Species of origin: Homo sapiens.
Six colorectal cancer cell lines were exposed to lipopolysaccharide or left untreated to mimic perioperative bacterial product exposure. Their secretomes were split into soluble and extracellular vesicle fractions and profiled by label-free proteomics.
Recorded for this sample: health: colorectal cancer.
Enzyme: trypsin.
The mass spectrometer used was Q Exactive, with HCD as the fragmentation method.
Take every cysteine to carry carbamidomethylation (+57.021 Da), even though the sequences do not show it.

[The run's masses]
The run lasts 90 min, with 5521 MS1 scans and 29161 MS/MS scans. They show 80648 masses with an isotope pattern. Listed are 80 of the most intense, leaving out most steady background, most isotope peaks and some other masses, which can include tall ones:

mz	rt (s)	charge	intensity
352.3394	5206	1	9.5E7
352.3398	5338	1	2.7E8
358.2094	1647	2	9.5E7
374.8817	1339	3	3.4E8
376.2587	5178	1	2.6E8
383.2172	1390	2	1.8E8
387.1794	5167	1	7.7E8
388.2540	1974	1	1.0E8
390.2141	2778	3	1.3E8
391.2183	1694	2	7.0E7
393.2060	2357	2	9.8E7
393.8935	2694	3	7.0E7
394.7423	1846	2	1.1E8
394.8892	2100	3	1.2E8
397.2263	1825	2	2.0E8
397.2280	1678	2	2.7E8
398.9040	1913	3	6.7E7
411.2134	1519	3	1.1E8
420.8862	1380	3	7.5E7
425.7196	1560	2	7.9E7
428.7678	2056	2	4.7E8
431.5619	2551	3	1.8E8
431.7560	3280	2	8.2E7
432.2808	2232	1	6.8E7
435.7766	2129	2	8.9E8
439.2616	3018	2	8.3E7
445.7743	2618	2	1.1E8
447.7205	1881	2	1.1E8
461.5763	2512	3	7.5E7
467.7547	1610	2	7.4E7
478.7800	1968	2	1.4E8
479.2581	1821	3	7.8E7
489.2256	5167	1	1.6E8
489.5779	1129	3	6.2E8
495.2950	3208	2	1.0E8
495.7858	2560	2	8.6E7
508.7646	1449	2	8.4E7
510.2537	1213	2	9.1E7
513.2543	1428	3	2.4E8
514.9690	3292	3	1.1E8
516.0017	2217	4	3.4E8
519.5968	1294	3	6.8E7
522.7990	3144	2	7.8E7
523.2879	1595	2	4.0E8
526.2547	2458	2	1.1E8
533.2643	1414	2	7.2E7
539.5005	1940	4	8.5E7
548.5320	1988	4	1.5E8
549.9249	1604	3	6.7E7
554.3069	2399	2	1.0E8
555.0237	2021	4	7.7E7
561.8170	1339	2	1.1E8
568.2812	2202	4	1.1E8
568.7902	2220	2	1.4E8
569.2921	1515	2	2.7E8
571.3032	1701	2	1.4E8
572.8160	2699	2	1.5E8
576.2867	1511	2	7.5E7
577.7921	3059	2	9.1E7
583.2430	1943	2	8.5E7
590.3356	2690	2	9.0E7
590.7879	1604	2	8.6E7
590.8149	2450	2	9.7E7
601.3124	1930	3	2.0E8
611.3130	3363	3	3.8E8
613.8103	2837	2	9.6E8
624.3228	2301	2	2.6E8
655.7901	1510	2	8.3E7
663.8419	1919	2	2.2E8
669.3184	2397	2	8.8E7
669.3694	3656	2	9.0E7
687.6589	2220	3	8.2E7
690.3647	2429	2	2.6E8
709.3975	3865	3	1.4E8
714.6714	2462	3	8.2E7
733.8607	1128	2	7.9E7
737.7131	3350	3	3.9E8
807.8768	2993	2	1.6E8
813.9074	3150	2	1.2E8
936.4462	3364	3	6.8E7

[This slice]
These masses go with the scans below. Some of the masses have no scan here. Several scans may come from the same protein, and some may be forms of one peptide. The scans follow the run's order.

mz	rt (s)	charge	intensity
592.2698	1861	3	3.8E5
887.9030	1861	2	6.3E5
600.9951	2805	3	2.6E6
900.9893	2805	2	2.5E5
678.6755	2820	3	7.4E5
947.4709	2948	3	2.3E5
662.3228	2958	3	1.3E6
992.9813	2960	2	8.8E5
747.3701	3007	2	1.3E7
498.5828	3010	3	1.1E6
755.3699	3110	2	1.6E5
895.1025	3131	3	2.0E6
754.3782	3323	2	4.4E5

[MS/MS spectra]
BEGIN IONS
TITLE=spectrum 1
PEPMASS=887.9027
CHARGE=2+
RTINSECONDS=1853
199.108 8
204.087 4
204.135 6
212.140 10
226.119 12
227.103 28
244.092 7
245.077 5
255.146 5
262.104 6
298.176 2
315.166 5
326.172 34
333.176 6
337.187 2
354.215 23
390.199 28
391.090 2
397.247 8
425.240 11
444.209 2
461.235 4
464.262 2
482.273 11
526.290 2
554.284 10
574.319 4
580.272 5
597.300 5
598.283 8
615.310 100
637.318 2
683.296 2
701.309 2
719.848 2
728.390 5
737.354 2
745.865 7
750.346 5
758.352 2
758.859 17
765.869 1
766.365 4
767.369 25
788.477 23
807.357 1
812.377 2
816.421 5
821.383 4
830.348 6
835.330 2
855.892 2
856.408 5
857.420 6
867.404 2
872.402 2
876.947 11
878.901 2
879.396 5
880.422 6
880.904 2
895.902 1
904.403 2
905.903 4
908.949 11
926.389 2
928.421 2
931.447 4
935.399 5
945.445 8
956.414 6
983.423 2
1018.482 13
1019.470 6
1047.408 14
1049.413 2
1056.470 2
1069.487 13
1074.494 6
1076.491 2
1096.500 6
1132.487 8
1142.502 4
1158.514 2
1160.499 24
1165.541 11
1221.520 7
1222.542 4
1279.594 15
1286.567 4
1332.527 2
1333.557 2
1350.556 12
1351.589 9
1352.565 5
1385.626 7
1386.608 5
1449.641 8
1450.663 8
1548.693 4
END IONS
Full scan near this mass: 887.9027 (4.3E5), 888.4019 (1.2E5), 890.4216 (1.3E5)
Fragment assignments:
| m/z | ion |
|---|---|
| 262.10 | y2 +QD |
| 390.20 | y3 +K |
| 615.31 | y5 +PQ |
| 728.39 | y6 +I |
| 945.45 | y8 +GC |
| 1074.49 | y9 +E |
| 1221.52 | y10 +M(+15.99) |
| 1350.56 | y11 +E |
| 1449.64 | y12 +V |
| 1548.69 | y13 +V |
| 227.10 | b2 +PE |
| 326.17 | b3 +V |
| 425.24 | b4 +V |
| 554.28 | b5 +E |
| 701.31 | b6 +M(+15.99) |
| 830.35 | b7 +E |
| 1047.41 | b9 +GC |
| 1160.50 | b10 +I |
| 1385.63 | b12 +PQ |
| 821.38 | b14^2 +KQ |
| 244.09 | y2-H2O |
| 245.08 | y2-NH3 |
| 597.30 | y5-H2O |
| 598.28 | y5-NH3 |
| 928.42 | y8-NH3 |
| 1056.47 | y9-H2O |
| 1286.57 | y11-CH4SO |
| 1333.56 | y11-NH3 |
| 637.32 | b6-CH4SO |
| 683.30 | b6-H2O |
| 766.37 | b7-CH4SO |
| 1096.50 | b10-CH4SO |
| 1142.50 | b10-H2O |
| 812.38 | b14-H2O^2 |
| 199.11 | a2 |
| 298.18 | a3 |
| 397.25 | a4 |
| 526.29 | a5 |
| 878.90 | precursor-H2O^2 |
| 879.40 | precursor-NH3^2 |
| 226.12 | int PQ |
| 354.22 | int PQK |
| 482.27 | int PQKQ |
Shortlist:
1. PEVVEM(+15.99)EGCIPQKQD 0.99
Protein: Protein FAM3C (FAM3C, Q92520)

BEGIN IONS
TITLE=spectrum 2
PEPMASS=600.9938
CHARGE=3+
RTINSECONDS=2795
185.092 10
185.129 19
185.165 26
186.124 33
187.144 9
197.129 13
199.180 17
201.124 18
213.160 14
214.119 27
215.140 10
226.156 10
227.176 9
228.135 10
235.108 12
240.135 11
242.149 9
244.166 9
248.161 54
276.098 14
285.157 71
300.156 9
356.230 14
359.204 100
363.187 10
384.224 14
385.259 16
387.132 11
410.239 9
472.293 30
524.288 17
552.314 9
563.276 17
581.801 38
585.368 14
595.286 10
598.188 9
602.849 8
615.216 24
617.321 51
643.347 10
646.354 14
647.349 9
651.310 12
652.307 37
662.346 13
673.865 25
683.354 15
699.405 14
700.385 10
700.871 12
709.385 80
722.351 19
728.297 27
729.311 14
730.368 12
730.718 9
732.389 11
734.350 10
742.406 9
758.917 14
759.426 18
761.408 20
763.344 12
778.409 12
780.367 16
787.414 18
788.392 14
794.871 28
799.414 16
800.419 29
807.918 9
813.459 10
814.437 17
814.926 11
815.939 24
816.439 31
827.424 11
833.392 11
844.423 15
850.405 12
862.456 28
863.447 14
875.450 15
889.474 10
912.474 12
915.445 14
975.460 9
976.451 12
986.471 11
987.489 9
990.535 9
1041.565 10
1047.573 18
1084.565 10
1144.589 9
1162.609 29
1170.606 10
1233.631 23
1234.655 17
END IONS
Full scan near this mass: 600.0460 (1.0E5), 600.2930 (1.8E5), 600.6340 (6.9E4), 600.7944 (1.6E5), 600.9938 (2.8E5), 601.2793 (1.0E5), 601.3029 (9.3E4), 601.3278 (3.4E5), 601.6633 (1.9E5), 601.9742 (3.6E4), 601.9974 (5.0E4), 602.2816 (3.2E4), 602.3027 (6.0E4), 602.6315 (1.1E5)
Fragment assignments:
| m/z | ion |
|---|---|
| 248.16 | y2 +TK |
| 363.19 | y3 +D |
| 761.41 | y7 |
| 862.46 | y8 +T |
| 1047.57 | y10 +GK |
| 524.29 | y10^2 |
| 1162.61 | y11 +N(+0.98) |
| 581.80 | y11^2 |
| 1233.63 | y12 +A |
| 617.32 | y12^2 |
| 673.87 | y13^2 +L |
| 709.39 | y14^2 +A |
| 758.92 | y15^2 +V |
| 815.94 | y16^2 +N |
| 285.16 | b3 +GIN |
| 384.22 | b4 +V |
| 1144.59 | y11-H2O |
| 700.39 | y14-H2O^2 |
| 700.87 | y14-NH3^2 |
| 356.23 | a4 |
| 300.16 | int LAN(+0.98) |
| 759.43 | y15^2 isotope |
| 816.44 | y16^2 isotope |
Shortlist:
1. GINVALAN(+0.98)GKTGEVLDTK 0.99
Protein: Protein FAM3C (FAM3C, Q92520)

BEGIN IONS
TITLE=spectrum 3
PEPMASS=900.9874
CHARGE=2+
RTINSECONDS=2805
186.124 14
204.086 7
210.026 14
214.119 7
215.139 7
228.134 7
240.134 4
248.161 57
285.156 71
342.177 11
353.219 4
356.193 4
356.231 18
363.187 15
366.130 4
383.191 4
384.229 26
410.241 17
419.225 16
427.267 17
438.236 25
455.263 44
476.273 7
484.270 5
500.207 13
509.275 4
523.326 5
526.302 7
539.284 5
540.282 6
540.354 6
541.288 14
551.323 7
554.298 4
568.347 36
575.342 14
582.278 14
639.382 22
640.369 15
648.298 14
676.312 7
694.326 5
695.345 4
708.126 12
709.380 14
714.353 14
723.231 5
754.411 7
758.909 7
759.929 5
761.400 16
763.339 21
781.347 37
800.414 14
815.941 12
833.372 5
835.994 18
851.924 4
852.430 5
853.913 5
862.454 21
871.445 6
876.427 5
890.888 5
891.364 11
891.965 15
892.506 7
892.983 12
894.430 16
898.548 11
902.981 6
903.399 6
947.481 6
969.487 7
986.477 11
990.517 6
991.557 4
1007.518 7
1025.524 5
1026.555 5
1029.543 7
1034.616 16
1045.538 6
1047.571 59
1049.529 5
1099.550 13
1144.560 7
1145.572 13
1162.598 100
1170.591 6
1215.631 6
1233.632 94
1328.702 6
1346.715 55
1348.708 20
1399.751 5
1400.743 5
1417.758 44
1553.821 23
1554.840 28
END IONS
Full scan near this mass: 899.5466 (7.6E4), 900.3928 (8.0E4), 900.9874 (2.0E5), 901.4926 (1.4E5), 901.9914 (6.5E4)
The same neutral mass as scan 2, in a different charge state and at about the same time. Shared peaks include scan 2's y7, y8, y10, y11, y12, y14^2, y15^2 and y16^2.
Fragment assignments:
| m/z | ion |
|---|---|
| 248.16 | y2 +TK |
| 363.19 | y3 +D |
| 476.27 | y4 +L |
| 575.34 | y5 +V |
| 761.40 | y7 +GE |
| 862.45 | y8 +T |
| 1047.57 | y10 +GK |
| 1162.60 | y11 +N(+0.98) |
| 1233.63 | y12 +A |
| 1346.72 | y13 +L |
| 1417.76 | y14 +A |
| 709.38 | y14^2 |
| 758.91 | y15^2 +V |
| 815.94 | y16^2 +N |
| 285.16 | b3 +GIN |
| 384.23 | b4 +V |
| 455.26 | b5 +A |
| 568.35 | b6 +L |
| 639.38 | b7 +A |
| 754.41 | b8 +N(+0.98) |
| 1553.82 | b16 |
| 1145.57 | y11-NH3 |
| 1215.63 | y12-H2O |
| 1328.70 | y13-H2O |
| 1399.75 | y14-H2O |
| 438.24 | b5-NH3 |
| 551.32 | b6-NH3 |
| 356.23 | a4 |
| 427.27 | a5 |
| 540.35 | a6 |
| 186.12 | int GK |
| 214.12 | int NV |
| 228.13 | int IN |
| 1400.74 | y14-H2O isotope |
Shortlist:
1. GINVALAN(+0.98)GKTGEVLDTK 0.99
Protein: Protein FAM3C (FAM3C, Q92520)

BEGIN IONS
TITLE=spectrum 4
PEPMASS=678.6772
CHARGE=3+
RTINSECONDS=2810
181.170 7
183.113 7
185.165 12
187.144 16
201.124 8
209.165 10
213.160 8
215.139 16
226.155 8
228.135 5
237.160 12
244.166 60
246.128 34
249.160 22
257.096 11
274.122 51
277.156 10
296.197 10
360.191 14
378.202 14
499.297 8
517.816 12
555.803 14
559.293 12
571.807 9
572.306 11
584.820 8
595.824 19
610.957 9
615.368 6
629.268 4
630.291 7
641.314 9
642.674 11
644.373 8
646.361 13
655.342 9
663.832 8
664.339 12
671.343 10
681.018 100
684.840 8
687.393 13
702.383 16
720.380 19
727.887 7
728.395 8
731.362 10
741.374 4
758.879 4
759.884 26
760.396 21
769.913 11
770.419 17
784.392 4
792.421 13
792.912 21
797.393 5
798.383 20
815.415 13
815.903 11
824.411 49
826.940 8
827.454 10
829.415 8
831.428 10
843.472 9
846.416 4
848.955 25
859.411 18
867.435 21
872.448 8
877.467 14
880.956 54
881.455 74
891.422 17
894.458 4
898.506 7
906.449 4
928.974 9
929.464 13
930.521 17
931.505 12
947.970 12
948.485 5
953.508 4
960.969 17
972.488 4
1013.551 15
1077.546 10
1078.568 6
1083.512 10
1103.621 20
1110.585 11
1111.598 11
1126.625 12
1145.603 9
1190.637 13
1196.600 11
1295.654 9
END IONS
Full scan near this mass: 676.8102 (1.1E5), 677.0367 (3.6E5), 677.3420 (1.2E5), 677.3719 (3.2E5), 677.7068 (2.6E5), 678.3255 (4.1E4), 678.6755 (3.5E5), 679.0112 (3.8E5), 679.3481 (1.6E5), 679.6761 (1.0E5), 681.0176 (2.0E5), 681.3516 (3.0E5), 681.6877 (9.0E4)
Fragment assignments:
| m/z | ion |
|---|---|
| 559.29 | y5 |
| 687.39 | y6 +K |
| 843.47 | y8 +GV |
| 930.52 | y9 +S |
| 1077.55 | y10 +M(+15.99) |
| 1190.64 | y11 +L |
| 595.82 | y11^2 |
| 702.38 | y13^2 +NV |
| 759.88 | y14^2 +D |
| 824.41 | y15^2 +E |
| 880.96 | y16^2 +L |
| 960.97 | y17^2 +C |
| 274.12 | b2 +IC |
| 1013.55 | y10-CH4SO |
| 727.89 | y14-CH4SO^2 |
| 815.42 | y15-H2O^2 |
| 815.90 | y15-NH3^2 |
| 848.96 | y16-CH4SO^2 |
| 872.45 | y16-NH3^2 |
| 928.97 | y17-CH4SO^2 |
| 246.13 | a2 |
| 728.40 | y14-CH4SO^2 isotope |
| 881.46 | y16^2 isotope |
Shortlist:
1. ICLEDNVLM(+15.99)SGVKNNVGR 0.99
Protein: Protein FAM3C (FAM3C, Q92520)

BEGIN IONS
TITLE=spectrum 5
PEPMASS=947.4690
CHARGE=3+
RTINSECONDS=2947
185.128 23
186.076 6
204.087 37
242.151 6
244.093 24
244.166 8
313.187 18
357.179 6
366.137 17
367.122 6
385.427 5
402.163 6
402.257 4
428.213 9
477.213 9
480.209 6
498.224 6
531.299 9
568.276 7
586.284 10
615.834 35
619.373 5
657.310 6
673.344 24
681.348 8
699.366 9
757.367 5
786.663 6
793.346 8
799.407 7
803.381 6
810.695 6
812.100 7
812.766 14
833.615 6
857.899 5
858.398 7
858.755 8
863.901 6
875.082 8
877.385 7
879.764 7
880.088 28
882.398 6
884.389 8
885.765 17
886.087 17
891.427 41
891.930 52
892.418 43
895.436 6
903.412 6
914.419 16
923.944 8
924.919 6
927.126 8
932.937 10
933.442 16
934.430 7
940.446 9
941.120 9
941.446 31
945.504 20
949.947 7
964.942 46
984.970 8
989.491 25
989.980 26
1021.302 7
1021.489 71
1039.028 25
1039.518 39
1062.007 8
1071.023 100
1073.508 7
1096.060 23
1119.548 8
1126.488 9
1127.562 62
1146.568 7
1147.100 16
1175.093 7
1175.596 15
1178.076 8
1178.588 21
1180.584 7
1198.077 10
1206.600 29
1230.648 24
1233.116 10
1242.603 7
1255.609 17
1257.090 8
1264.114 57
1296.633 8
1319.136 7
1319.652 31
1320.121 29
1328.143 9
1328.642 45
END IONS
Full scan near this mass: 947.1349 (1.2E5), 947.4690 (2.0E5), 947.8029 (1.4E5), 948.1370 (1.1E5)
Fragment assignments:
| m/z | ion |
|---|---|
| 402.26 | y3 +ARR |
| 531.30 | y4 +E |
| 1230.65 | y11 |
| 615.83 | y11^2 |
| 673.34 | y12^2 +D |
| 891.43 | y16^2 |
| 964.94 | y17^2 +M(+15.99) |
| 1021.49 | y18^2 +L |
| 1071.02 | y19^2 +V |
| 1127.56 | y20^2 +I |
| 1178.08 | y21^2 +T |
| 1206.60 | y22^2 +G |
| 1264.11 | y23^2 +D |
| 1328.14 | y24^2 +Q |
| 885.77 | y24^3 |
| 185.13 | b2 +AI |
| 313.19 | b3 +Q |
| 428.21 | b4 +D |
| 586.28 | b6 +GT |
| 699.37 | b7 +I |
| 1328.64 | y12-NH3 |
| 803.38 | y14-H2O^2 |
| 932.94 | y17-CH4SO^2 |
| 989.49 | y18-CH4SO^2 |
| 1062.01 | y19-H2O^2 |
| 1198.08 | y22-NH3^2 |
| 1255.61 | y23-NH3^2 |
| 1319.14 | y24-H2O^2 |
| 568.28 | b6-H2O |
| 681.35 | b7-H2O |
| 941.12 | precursor-H2O^3 |
| 941.45 | precursor-NH3^3 |
| 242.15 | int IQ |
| 244.09 | int QD |
| 357.18 | int IQD |
| 402.16 | int QDGT |
| 891.93 | y16^2 isotope |
| 933.44 | y17-CH4SO^2 isotope |
| 1178.59 | y21^2 isotope |
Shortlist:
1. AIQDGTIVLM(+15.99)GTYDDGATKLNDEARR isolated at M+1 0.99
Protein: Protein FAM3C (FAM3C, Q92520)

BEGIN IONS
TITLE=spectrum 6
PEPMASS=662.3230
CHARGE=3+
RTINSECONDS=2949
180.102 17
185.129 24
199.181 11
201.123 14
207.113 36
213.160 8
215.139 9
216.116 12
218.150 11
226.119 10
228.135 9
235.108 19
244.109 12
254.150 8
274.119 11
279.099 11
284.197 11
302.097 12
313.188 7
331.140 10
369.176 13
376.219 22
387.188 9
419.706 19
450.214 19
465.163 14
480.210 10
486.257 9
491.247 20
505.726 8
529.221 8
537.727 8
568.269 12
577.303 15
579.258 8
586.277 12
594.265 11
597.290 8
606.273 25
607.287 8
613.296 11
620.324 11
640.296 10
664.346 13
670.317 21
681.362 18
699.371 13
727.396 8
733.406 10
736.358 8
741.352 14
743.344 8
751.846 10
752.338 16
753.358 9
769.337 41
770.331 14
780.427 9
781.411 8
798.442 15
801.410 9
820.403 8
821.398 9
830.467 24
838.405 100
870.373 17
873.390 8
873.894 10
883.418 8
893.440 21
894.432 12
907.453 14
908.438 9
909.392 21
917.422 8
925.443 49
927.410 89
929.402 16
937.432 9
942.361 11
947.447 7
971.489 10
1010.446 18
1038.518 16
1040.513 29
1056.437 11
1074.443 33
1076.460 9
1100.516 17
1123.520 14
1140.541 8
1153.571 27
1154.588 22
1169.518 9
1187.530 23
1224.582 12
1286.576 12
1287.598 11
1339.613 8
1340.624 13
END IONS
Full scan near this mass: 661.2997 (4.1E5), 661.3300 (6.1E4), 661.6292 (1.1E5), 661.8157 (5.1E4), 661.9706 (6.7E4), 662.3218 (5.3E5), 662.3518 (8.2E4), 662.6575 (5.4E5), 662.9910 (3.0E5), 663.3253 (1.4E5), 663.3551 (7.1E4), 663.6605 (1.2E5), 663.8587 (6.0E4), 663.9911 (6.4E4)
Fragment assignments:
| m/z | ion |
|---|---|
| 376.22 | y4 |
| 491.25 | y5 +D |
| 606.27 | y6 +D |
| 769.34 | y7 +Y |
| 870.37 | y8 +T |
| 927.41 | y9 +G |
| 1074.44 | y10 +M(+15.99) |
| 537.73 | y10^2 |
| 1187.53 | y11 +L |
| 594.27 | y11^2 |
| 1286.58 | y12 +V |
| 185.13 | b2 +AI |
| 313.19 | b3 +Q |
| 586.28 | b6 +DGT |
| 699.37 | b7 +I |
| 798.44 | b8 +V |
| 180.10 | y4-NH3^2 |
| 909.39 | y9-H2O |
| 1010.45 | y10-CH4SO |
| 1056.44 | y10-H2O |
| 505.73 | y10-CH4SO^2 |
| 529.22 | y10-NH3^2 |
| 1169.52 | y11-H2O |
| 568.27 | b6-H2O |
| 681.36 | b7-H2O |
| 780.43 | b8-H2O |
| 781.41 | b8-NH3 |
| 387.19 | int DGTI |
Shortlist:
1. AIQDGTIVLM(+15.99)GTYDDGATK 0.99
Protein: Protein FAM3C (FAM3C, Q92520)

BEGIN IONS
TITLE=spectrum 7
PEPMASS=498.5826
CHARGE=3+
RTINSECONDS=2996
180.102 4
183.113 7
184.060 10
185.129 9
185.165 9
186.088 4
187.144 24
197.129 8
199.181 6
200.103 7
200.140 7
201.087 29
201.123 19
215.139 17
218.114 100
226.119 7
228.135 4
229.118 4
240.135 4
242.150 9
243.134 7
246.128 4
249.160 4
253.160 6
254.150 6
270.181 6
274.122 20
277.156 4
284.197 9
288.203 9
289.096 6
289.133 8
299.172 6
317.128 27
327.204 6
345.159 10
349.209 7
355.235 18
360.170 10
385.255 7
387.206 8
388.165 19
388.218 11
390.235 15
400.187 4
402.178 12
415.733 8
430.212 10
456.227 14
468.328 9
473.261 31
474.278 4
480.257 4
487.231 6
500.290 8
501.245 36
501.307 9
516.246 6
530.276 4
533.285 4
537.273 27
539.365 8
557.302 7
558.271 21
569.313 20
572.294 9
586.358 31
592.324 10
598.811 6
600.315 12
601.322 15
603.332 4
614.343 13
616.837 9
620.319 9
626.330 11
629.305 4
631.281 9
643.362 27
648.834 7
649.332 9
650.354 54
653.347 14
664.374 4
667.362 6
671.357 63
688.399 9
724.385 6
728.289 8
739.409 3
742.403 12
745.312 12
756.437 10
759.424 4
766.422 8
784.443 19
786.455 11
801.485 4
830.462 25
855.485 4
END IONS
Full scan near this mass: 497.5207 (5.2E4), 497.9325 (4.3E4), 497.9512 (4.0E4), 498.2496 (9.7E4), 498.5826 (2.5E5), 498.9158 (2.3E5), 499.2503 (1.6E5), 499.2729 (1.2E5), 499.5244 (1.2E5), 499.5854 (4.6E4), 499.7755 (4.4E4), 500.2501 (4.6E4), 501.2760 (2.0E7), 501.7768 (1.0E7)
Against scan 4, this peptide measures about 540.28 Da lighter. Shared peaks include scan 4's b2. Moved by the same mass: that scan's y9 to 390.24 (y4 here), y10 to 537.27 (y5 here), y11 to 650.35 (y6 here).
Fragment assignments:
| m/z | ion |
|---|---|
| 390.24 | y4 |
| 537.27 | y5 +M(+15.99) |
| 650.35 | y6 +L |
| 274.12 | b2 +IC |
| 387.21 | b3 +L |
| 516.25 | b4 +E |
| 631.28 | b5 +D |
| 745.31 | b6 +N |
| 586.36 | y6-CH4SO |
| 728.29 | b6-NH3 |
| 246.13 | a2 |
Shortlist:
1. ICLEDNVLM(+15.99)SGVK 0.90
Protein: Protein FAM3C (FAM3C, Q92520)

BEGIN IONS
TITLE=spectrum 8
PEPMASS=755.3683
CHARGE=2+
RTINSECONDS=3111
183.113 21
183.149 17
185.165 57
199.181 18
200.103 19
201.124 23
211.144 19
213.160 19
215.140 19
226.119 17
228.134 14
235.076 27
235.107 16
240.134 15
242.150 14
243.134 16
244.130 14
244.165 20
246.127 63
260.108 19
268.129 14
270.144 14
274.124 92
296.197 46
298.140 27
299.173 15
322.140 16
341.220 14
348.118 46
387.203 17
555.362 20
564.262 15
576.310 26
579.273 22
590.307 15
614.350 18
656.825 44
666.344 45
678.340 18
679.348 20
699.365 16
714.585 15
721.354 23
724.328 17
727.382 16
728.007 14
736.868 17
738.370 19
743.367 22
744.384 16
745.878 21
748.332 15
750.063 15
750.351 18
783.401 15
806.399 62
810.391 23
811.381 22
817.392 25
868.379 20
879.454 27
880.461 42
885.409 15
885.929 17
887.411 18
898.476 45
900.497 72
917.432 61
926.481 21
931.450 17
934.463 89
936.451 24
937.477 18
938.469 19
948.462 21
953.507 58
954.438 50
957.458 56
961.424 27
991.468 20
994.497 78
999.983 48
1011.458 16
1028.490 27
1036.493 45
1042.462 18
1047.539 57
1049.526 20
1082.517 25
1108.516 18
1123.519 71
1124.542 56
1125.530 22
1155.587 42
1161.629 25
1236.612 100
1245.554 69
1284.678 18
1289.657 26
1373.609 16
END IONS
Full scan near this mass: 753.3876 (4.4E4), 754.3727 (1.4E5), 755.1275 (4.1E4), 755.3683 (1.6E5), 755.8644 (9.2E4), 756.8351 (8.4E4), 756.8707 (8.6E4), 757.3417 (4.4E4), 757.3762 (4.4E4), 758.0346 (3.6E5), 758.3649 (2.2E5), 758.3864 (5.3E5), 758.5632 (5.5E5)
Compared with scan 7, this peptide measures about 16.00 Da heavier. Recurring here: that scan's b2 and b3. Moved by the same mass: that scan's y6 to 666.34.
Fragment assignments:
| m/z | ion |
|---|---|
| 666.34 | y6 |
| 879.45 | y8 +NV |
| 994.50 | y9 +D |
| 1123.52 | y10 +E |
| 1236.61 | y11 +L |
| 274.12 | b2 +IC |
| 387.20 | b3 +L |
| 957.46 | b8 |
| 246.13 | a2 |
Shortlist:
1. ICLEDNVLM(+31.99)SGVK 0.85
Protein: Protein FAM3C (FAM3C, Q92520)

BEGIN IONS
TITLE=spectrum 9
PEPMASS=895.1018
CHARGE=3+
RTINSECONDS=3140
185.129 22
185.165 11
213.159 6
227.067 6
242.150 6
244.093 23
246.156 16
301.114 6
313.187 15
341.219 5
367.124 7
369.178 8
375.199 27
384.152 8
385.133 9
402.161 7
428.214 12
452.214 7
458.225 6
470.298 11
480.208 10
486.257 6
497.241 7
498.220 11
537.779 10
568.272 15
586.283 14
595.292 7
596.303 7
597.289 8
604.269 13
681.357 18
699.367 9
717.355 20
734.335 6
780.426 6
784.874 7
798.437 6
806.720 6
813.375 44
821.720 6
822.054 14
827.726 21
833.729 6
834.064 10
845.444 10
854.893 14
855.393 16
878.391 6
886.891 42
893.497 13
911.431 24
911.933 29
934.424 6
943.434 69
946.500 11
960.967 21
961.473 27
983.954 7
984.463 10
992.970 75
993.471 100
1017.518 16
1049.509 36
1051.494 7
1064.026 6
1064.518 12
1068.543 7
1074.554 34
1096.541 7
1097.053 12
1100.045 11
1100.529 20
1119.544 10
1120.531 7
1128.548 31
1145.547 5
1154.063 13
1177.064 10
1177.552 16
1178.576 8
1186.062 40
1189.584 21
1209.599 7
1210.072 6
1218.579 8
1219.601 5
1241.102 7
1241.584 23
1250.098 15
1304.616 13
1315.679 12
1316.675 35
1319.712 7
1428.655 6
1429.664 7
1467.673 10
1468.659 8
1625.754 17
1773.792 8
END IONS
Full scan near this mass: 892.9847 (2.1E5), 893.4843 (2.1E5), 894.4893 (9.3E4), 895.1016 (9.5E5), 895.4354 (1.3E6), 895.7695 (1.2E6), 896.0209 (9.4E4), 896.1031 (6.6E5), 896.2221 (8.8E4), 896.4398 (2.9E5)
Compared with scan 6, this peptide measures about 698.34 Da heavier. Shared peaks include scan 6's b2, b3, b6, b7 and b8. Moved by the same mass: scan 6's y4 to 1074.55 (y10 here), y5 to 1189.58 (y11 here), y6 to 1304.62 (y12 here), y7 to 1467.67 (y13 here), y9 to 1625.75 (y15 here).
Fragment assignments:
| m/z | ion |
|---|---|
| 246.16 | y2 +AR |
| 375.20 | y3 +E |
| 604.27 | y5 +ND |
| 717.36 | y6 +L |
| 845.44 | y7 +K |
| 946.50 | y8 +T |
| 1074.55 | y10 +GA |
| 537.78 | y10^2 |
| 1189.58 | y11 +D |
| 595.29 | y11^2 |
| 1304.62 | y12 +D |
| 1467.67 | y13 +Y |
| 734.34 | y13^2 |
| 1625.75 | y15 +GT |
| 813.38 | y15^2 |
| 886.89 | y16^2 +M(+15.99) |
| 943.43 | y17^2 +L |
| 992.97 | y18^2 +V |
| 1049.51 | y19^2 +I |
| 1100.05 | y20^2 +T |
| 1128.55 | y21^2 +G |
| 1186.06 | y22^2 +D |
| 1250.10 | y23^2 +Q |
| 833.73 | y23^3 |
| 185.13 | b2 +AI |
| 313.19 | b3 +Q |
| 428.21 | b4 +D |
| 586.28 | b6 +GT |
| 699.37 | b7 +I |
| 798.44 | b8 +V |
| 854.89 | y16-CH4SO^2 |
| 911.43 | y17-CH4SO^2 |
| 934.42 | y17-H2O^2 |
| 960.97 | y18-CH4SO^2 |
| 983.95 | y18-H2O^2 |
| 984.46 | y18-NH3^2 |
| 1017.52 | y19-CH4SO^2 |
| 1096.54 | y21-CH4SO^2 |
| 1119.54 | y21-H2O^2 |
| 1154.06 | y22-CH4SO^2 |
| 1177.06 | y22-H2O^2 |
| 1177.55 | y22-NH3^2 |
| 1241.58 | y23-NH3^2 |
| 568.27 | b6-H2O |
| 681.36 | b7-H2O |
| 780.43 | b8-H2O |
| 185.17 | int IV-CO |
| 213.16 | int IV |
| 242.15 | int IQ |
| 244.09 | int QD |
| 301.11 | int QDG |
| 402.16 | int QDGT |
| 834.06 | y23^3 isotope |
| 855.39 | y16-CH4SO^2 isotope |
| 911.93 | y17-CH4SO^2 isotope |
| 961.47 | y18-CH4SO^2 isotope |
| 993.47 | y18^2 isotope |
Shortlist:
1. AIQDGTIVLM(+15.99)GTYDDGATKLNDEAR 0.99
Protein: Protein FAM3C (FAM3C, Q92520)

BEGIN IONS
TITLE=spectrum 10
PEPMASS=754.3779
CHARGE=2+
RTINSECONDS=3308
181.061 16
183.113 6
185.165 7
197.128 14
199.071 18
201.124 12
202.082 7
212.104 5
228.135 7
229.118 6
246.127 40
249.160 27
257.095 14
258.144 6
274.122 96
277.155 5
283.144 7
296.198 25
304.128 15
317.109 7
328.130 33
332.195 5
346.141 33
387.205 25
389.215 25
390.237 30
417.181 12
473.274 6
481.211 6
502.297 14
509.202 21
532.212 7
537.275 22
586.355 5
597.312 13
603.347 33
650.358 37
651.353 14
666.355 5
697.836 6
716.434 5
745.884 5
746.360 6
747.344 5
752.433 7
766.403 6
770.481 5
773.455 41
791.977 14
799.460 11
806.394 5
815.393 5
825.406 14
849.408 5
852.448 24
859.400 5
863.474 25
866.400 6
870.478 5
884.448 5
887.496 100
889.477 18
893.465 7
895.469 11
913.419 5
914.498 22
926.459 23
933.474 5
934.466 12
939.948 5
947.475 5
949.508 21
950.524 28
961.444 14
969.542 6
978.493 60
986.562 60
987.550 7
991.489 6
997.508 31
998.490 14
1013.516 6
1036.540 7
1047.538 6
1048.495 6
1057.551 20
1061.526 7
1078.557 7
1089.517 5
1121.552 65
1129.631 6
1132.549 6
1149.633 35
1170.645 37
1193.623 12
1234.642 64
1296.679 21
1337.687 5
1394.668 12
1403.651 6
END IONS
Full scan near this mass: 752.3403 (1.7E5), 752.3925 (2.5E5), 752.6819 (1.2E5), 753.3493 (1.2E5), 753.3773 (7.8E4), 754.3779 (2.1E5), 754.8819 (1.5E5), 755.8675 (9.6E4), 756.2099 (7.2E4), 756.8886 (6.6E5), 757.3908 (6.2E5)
Against scan 7, the neutral mass is about 14.02 Da heavier. The peaks in common include scan 7's b2, b3, y4, y5 and y6.
Fragment assignments:
| m/z | ion |
|---|---|
| 390.24 | y4 |
| 537.28 | y5 +M(+15.99) |
| 650.36 | y6 +L |
| 863.47 | y8 +NV |
| 978.49 | y9 +D |
| 1121.55 | y10 +E(+14.02) |
| 1234.64 | y11 +L |
| 1394.67 | y12 +C |
| 697.84 | y12^2 |
| 274.12 | b2 +IC |
| 387.21 | b3 +L |
| 473.27 | y5-CH4SO |
| 586.36 | y6-CH4SO |
| 914.50 | y9-CH4SO |
| 1057.55 | y10-CH4SO |
| 1170.65 | y11-CH4SO |
| 246.13 | a2 |
| 417.18 | int CLE(+14.02) |
| 532.21 | int CLE(+14.02)D |
Shortlist:
1. ICLE(+14.02)DNVLM(+15.99)SGVK 0.90
Protein: Protein FAM3C (FAM3C, Q92520)

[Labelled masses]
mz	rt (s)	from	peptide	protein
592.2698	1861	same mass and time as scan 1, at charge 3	PEVVEM(+15.99)EGCIPQKQD	FAM3C
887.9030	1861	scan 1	PEVVEM(+15.99)EGCIPQKQD	FAM3C
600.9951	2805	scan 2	GINVALAN(+0.98)GKTGEVLDTK	FAM3C
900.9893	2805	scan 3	GINVALAN(+0.98)GKTGEVLDTK	FAM3C
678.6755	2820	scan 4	ICLEDNVLM(+15.99)SGVKNNVGR	FAM3C
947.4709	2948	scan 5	AIQDGTIVLM(+15.99)GTYDDGATKLNDEARR isolated at M+1	FAM3C
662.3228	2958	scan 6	AIQDGTIVLM(+15.99)GTYDDGATK	FAM3C
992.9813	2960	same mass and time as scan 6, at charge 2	AIQDGTIVLM(+15.99)GTYDDGATK	FAM3C
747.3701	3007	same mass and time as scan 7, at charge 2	ICLEDNVLM(+15.99)SGVK	FAM3C
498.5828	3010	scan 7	ICLEDNVLM(+15.99)SGVK	FAM3C
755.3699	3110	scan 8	ICLEDNVLM(+31.99)SGVK	FAM3C
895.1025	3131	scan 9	AIQDGTIVLM(+15.99)GTYDDGATKLNDEAR	FAM3C
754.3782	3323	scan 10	ICLE(+14.02)DNVLM(+15.99)SGVK	FAM3C

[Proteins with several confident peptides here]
- Scans 1, 2, 3, 4, 5, 6, 7, 8, 9 and 10: 7 peptides of Protein FAM3C (FAM3C, Q92520). These scans cover residues 85-120, 138-163 and 213-227 of its 227 residues.